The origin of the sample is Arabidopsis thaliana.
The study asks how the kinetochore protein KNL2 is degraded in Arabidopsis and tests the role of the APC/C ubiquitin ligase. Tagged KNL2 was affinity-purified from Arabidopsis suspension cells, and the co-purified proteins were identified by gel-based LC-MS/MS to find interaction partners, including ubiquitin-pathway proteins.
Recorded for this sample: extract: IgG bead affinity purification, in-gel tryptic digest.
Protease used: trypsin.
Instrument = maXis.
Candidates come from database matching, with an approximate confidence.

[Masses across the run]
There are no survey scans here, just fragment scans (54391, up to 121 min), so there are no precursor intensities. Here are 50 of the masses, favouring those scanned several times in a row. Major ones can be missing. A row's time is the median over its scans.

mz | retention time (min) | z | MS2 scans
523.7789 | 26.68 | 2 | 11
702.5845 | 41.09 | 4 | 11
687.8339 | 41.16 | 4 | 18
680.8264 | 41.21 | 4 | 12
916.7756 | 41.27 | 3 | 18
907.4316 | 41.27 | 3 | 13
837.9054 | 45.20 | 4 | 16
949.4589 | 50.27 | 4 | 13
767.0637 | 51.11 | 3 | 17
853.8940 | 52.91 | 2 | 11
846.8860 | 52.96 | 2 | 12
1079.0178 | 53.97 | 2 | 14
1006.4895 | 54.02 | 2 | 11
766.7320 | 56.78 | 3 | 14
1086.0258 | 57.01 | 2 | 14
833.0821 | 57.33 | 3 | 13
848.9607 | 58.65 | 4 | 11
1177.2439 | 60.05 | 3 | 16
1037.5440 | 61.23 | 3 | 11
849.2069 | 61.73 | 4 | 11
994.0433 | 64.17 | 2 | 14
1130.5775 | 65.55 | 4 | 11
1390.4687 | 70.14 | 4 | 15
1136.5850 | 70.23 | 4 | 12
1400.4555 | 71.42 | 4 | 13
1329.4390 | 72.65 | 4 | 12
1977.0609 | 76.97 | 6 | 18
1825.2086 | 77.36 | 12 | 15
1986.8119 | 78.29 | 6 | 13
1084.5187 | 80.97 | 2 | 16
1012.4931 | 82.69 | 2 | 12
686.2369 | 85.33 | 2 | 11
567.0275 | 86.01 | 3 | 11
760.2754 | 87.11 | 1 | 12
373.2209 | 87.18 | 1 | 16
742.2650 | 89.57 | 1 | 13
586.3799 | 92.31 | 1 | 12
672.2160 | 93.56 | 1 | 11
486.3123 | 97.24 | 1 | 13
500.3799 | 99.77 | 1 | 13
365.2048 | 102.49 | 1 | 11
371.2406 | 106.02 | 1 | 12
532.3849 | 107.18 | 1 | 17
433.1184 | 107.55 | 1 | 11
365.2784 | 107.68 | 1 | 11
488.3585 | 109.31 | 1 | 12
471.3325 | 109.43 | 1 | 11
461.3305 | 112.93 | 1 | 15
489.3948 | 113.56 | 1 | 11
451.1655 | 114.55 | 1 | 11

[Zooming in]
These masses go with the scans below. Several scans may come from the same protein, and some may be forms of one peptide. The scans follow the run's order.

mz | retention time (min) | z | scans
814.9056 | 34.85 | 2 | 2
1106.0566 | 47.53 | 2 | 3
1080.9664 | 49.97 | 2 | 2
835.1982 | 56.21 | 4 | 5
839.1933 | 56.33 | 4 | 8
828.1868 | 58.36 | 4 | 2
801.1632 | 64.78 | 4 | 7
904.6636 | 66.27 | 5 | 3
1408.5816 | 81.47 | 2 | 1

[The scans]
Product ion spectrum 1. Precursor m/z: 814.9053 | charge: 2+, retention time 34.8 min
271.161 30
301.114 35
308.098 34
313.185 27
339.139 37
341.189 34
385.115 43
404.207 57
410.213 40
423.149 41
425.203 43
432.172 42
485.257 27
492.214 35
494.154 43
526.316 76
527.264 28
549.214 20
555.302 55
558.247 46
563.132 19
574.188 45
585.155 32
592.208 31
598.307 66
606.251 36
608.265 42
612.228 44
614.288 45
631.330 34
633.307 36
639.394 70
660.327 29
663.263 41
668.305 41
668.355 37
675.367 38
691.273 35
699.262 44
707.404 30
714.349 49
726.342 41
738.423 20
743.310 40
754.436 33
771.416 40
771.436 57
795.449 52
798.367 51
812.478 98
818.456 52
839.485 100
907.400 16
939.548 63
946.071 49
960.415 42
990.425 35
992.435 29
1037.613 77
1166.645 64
Proposed sequence: M[Oxidation]NNSEVVAEIHTLR
Confidence: fairly high, 90%
Source protein: a variant or close relative of Acetyl-CoA carboxylase 2 (ACC2, F4I1L3)
Fragment matches:
271.161 30 unknown
301.114 35 unknown
308.098 34 unknown
313.185 27 unknown
339.139 37 unknown
341.189 34 unknown
385.115 43 unknown
404.207 57 unknown
410.213 40 unknown
423.149 41 unknown
425.203 43 unknown
432.172 42 unknown
485.257 27 unknown
492.214 35 unknown
494.154 43 unknown
526.316 76 y4
527.264 28 unknown
549.214 20 unknown
555.302 55 unknown
558.247 46 unknown
563.132 19 unknown
574.188 45 b5-H2O
585.155 32 unknown
592.208 31 b5
598.307 66 unknown
606.251 36 unknown
608.265 42 unknown
612.228 44 unknown
614.288 45 unknown
631.330 34 unknown
633.307 36 unknown
639.394 70 y5
660.327 29 unknown
663.263 41 unknown
668.305 41 unknown
668.355 37 unknown
675.367 38 y12-H2O++
691.273 35 b6
699.262 44 unknown
707.404 30 unknown
714.349 49 unknown
726.342 41 b7-CH4SO
738.423 20 unknown
743.310 40 unknown
754.436 33 unknown
771.416 40 unknown
771.436 57 unknown
795.449 52 unknown
798.367 51 unknown
812.478 98 unknown
818.456 52 unknown
839.485 100 y7
907.400 16 unknown
939.548 63 unknown
946.071 49 unknown
960.415 42 unknown
990.425 35 b9
992.435 29 unknown
1037.613 77 y9
1166.645 64 y10

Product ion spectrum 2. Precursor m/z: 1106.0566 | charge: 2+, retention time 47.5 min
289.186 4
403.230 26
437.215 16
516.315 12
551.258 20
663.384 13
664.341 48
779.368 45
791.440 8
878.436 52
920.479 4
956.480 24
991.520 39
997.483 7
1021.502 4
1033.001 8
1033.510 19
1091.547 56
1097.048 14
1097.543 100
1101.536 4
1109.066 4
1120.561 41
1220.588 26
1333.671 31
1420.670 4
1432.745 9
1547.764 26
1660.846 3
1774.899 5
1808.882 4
Proposed sequence: LGEHNIDVLEGNEQFINAAK
Confidence: high, 99%
Source protein: Trypsin (P00761, Sus scrofa), a common contaminant
Fragment matches:
289.186 4 y3
403.230 26 y4
437.215 16 b4
516.315 12 y5
551.258 20 b5
663.384 13 y6
664.341 48 b6
779.368 45 b7
791.440 8 y7
878.436 52 b8
920.479 4 y8
956.480 24 y17++
991.520 39 b9
997.483 7 b18++
1021.502 4 unknown
1033.001 8 b19++
1033.510 19 unknown
1091.547 56 y10
1097.048 14 precursor-H2O++
1097.543 100 precursor-NH3++
1101.536 4 unknown
1109.066 4 unknown
1120.561 41 b10
1220.588 26 y11
1333.671 31 y12
1420.670 4 b13
1432.745 9 y13
1547.764 26 y14
1660.846 3 y15
1774.899 5 y16
1808.882 4 b16

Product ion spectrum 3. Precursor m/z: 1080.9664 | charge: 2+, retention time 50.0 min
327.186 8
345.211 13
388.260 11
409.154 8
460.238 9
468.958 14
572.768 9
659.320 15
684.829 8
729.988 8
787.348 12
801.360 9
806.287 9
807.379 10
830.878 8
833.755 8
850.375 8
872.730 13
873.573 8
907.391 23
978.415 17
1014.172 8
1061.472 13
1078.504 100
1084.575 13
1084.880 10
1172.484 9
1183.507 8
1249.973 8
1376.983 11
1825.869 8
Proposed sequence: SLSELEM[Oxidation]FTEAGENM[Oxidation]DTPK
Confidence: fairly high, 90%
Source protein: Acetyl-CoA carboxylase 2 (ACC2, F4I1L3)
Fragment matches:
327.186 8 unknown
345.211 13 y3
388.260 11 unknown
409.154 8 unknown
460.238 9 y4
468.958 14 unknown
572.768 9 unknown
659.320 15 b6
684.829 8 unknown
729.988 8 unknown
787.348 12 unknown
801.360 9 unknown
806.287 9 unknown
807.379 10 unknown
830.878 8 unknown
833.755 8 unknown
850.375 8 unknown
872.730 13 unknown
873.573 8 unknown
907.391 23 y8
978.415 17 y9
1014.172 8 unknown
1061.472 13 unknown
1078.504 100 unknown
1084.575 13 unknown
1084.880 10 unknown
1172.484 9 unknown
1183.507 8 b10
1249.973 8 unknown
1376.983 11 unknown
1825.869 8 unknown

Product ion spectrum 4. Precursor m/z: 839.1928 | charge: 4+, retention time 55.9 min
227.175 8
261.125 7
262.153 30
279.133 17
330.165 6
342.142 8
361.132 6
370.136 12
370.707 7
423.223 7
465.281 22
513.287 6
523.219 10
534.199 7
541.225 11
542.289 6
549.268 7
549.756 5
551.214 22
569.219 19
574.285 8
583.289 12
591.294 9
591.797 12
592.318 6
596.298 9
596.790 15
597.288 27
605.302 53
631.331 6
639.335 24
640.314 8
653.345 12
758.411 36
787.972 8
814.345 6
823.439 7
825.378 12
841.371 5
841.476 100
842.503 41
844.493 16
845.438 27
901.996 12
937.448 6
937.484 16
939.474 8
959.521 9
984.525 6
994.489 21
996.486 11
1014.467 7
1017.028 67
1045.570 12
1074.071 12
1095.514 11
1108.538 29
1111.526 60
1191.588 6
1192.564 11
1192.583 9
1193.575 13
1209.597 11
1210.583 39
Proposed sequence: no reliable match

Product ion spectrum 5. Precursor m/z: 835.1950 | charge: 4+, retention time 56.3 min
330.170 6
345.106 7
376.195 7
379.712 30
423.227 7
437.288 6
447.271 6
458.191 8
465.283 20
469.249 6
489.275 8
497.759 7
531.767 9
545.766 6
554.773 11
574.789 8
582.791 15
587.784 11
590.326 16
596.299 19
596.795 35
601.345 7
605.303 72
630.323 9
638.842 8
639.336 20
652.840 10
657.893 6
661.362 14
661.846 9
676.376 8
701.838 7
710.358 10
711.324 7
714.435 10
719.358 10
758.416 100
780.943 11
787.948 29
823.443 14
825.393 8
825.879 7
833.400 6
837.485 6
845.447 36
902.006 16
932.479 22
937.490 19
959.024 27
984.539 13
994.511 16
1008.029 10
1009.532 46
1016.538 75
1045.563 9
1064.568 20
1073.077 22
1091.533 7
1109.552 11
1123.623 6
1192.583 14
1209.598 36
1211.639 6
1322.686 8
Proposed sequence: not identified

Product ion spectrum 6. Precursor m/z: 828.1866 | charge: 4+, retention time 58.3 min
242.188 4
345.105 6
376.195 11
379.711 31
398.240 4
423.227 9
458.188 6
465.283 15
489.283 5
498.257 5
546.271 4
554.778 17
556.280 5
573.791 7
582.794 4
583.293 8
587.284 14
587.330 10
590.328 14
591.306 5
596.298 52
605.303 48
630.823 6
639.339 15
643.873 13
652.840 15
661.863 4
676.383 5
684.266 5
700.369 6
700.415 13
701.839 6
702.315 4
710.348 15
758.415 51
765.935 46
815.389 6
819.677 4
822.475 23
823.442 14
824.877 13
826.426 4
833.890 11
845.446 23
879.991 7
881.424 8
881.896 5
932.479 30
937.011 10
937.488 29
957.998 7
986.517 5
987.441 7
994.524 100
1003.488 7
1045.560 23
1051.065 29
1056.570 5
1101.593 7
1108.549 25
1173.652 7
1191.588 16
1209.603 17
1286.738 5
Proposed sequence: IITHPNFNGNTLDNDIMLIKLSSPATLNSR
Confidence: high, 99%
Source protein: Trypsin (P00761, Sus scrofa), a common contaminant
Fragment matches:
242.188 4 internal-IK
345.105 6 internal-DND
376.195 11 y3
379.711 31 y7++
398.240 4 unknown
423.227 9 y8++
458.188 6 internal-LDND
465.283 15 b4
489.283 5 y4
498.257 5 unknown
546.271 4 b10-NH3++
554.778 17 b10++
556.280 5 unknown
573.791 7 unknown
582.794 4 unknown
583.293 8 unknown
587.284 14 unknown
587.330 10 y11++
590.328 14 y5
591.306 5 unknown
596.298 52 b11-H2O++
605.303 48 b11++
630.823 6 unknown
639.339 15 unknown
643.873 13 y12++
652.840 15 b12-H2O++
661.863 4 unknown
676.383 5 b6
684.266 5 unknown
700.369 6 unknown
700.415 13 y13++
701.839 6 unknown
702.315 4 unknown
710.348 15 b13-H2O++
758.415 51 y7
765.935 46 y14++
815.389 6 unknown
819.677 4 unknown
822.475 23 y15++
823.442 14 b7
824.877 13 unknown
826.426 4 unknown
833.890 11 b15++
845.446 23 y8
879.991 7 y16++
881.424 8 b16-H2O++
881.896 5 unknown
932.479 30 y9
937.011 10 y17++
937.488 29 b8
957.998 7 unknown
986.517 5 unknown
987.441 7 unknown
994.524 100 unknown
1003.488 7 b18-H2O++
1045.560 23 y10
1051.065 29 y19++
1056.570 5 unknown
1101.593 7 y20++
1108.549 25 b10
1173.652 7 y11
1191.588 16 b11-H2O
1209.603 17 b11
1286.738 5 y12

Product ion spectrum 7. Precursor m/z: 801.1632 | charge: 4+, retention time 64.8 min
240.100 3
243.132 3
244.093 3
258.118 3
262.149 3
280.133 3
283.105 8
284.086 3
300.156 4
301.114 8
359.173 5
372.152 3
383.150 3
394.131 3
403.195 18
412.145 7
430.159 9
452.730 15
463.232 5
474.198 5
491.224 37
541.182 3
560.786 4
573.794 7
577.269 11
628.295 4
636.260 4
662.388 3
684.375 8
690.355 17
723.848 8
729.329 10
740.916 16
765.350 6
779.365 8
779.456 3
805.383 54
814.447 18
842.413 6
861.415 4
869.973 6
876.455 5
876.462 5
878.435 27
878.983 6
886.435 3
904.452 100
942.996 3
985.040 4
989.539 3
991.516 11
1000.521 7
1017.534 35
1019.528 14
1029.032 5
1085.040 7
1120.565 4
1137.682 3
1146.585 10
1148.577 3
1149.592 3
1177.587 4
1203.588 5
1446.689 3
Proposed sequence: unassigned

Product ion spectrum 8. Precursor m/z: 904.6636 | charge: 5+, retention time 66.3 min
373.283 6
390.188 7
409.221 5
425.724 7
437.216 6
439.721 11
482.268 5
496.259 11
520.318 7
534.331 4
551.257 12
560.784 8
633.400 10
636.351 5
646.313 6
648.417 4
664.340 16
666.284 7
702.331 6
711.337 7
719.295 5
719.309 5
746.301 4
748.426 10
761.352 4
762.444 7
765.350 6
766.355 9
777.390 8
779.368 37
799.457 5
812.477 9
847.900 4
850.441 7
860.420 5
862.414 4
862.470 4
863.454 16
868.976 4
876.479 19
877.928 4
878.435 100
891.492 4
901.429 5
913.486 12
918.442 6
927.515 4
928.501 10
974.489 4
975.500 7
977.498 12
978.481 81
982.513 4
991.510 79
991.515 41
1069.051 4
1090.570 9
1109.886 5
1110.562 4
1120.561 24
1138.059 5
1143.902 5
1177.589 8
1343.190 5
Proposed sequence: no confident match

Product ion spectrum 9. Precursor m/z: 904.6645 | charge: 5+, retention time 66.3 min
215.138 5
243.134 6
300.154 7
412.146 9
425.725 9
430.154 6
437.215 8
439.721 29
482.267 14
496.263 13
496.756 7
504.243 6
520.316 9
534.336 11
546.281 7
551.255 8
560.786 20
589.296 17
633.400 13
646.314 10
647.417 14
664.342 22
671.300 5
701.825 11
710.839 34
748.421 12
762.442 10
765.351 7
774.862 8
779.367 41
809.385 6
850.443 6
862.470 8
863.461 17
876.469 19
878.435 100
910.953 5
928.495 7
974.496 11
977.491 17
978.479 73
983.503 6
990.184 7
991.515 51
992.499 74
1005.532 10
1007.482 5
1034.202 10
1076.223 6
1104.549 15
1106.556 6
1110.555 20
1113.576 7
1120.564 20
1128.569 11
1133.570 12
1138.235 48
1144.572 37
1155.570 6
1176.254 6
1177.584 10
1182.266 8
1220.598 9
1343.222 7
Proposed sequence: none found

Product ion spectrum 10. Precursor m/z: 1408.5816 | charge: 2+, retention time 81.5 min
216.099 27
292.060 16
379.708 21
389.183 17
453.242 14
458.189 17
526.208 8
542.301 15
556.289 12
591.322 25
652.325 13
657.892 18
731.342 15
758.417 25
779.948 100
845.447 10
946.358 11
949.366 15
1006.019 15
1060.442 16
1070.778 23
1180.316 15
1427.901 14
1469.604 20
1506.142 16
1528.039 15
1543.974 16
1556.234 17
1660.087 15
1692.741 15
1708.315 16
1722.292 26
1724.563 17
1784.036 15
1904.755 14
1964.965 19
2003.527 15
Proposed sequence: no confident match

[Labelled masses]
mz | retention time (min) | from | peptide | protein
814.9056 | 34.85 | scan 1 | M[Oxidation]NNSEVVAEIHTLR | a variant or close relative of ACC2
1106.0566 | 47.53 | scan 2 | LGEHNIDVLEGNEQFINAAK | Trypsin (P00761) of Sus scrofa, a contaminant
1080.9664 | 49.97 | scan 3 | SLSELEM[Oxidation]FTEAGENM[Oxidation]DTPK | ACC2
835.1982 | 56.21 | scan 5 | not assigned | -
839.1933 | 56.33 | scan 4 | not assigned | -
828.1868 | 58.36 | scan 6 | IITHPNFNGNTLDNDIMLIKLSSPATLNSR | Trypsin (P00761) of Sus scrofa, a contaminant
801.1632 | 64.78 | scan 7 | not assigned | -
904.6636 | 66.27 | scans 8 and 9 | not assigned | -
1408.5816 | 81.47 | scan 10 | not assigned | -

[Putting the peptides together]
- Scans 1 and 3: 2 peptides of Acetyl-CoA carboxylase 2 (ACC2, F4I1L3) or of its close relatives.
- Scans 2 and 6: 2 peptides of Trypsin (P00761, Sus scrofa), a common contaminant. These scans cover residues 58-107 of its 231 residues.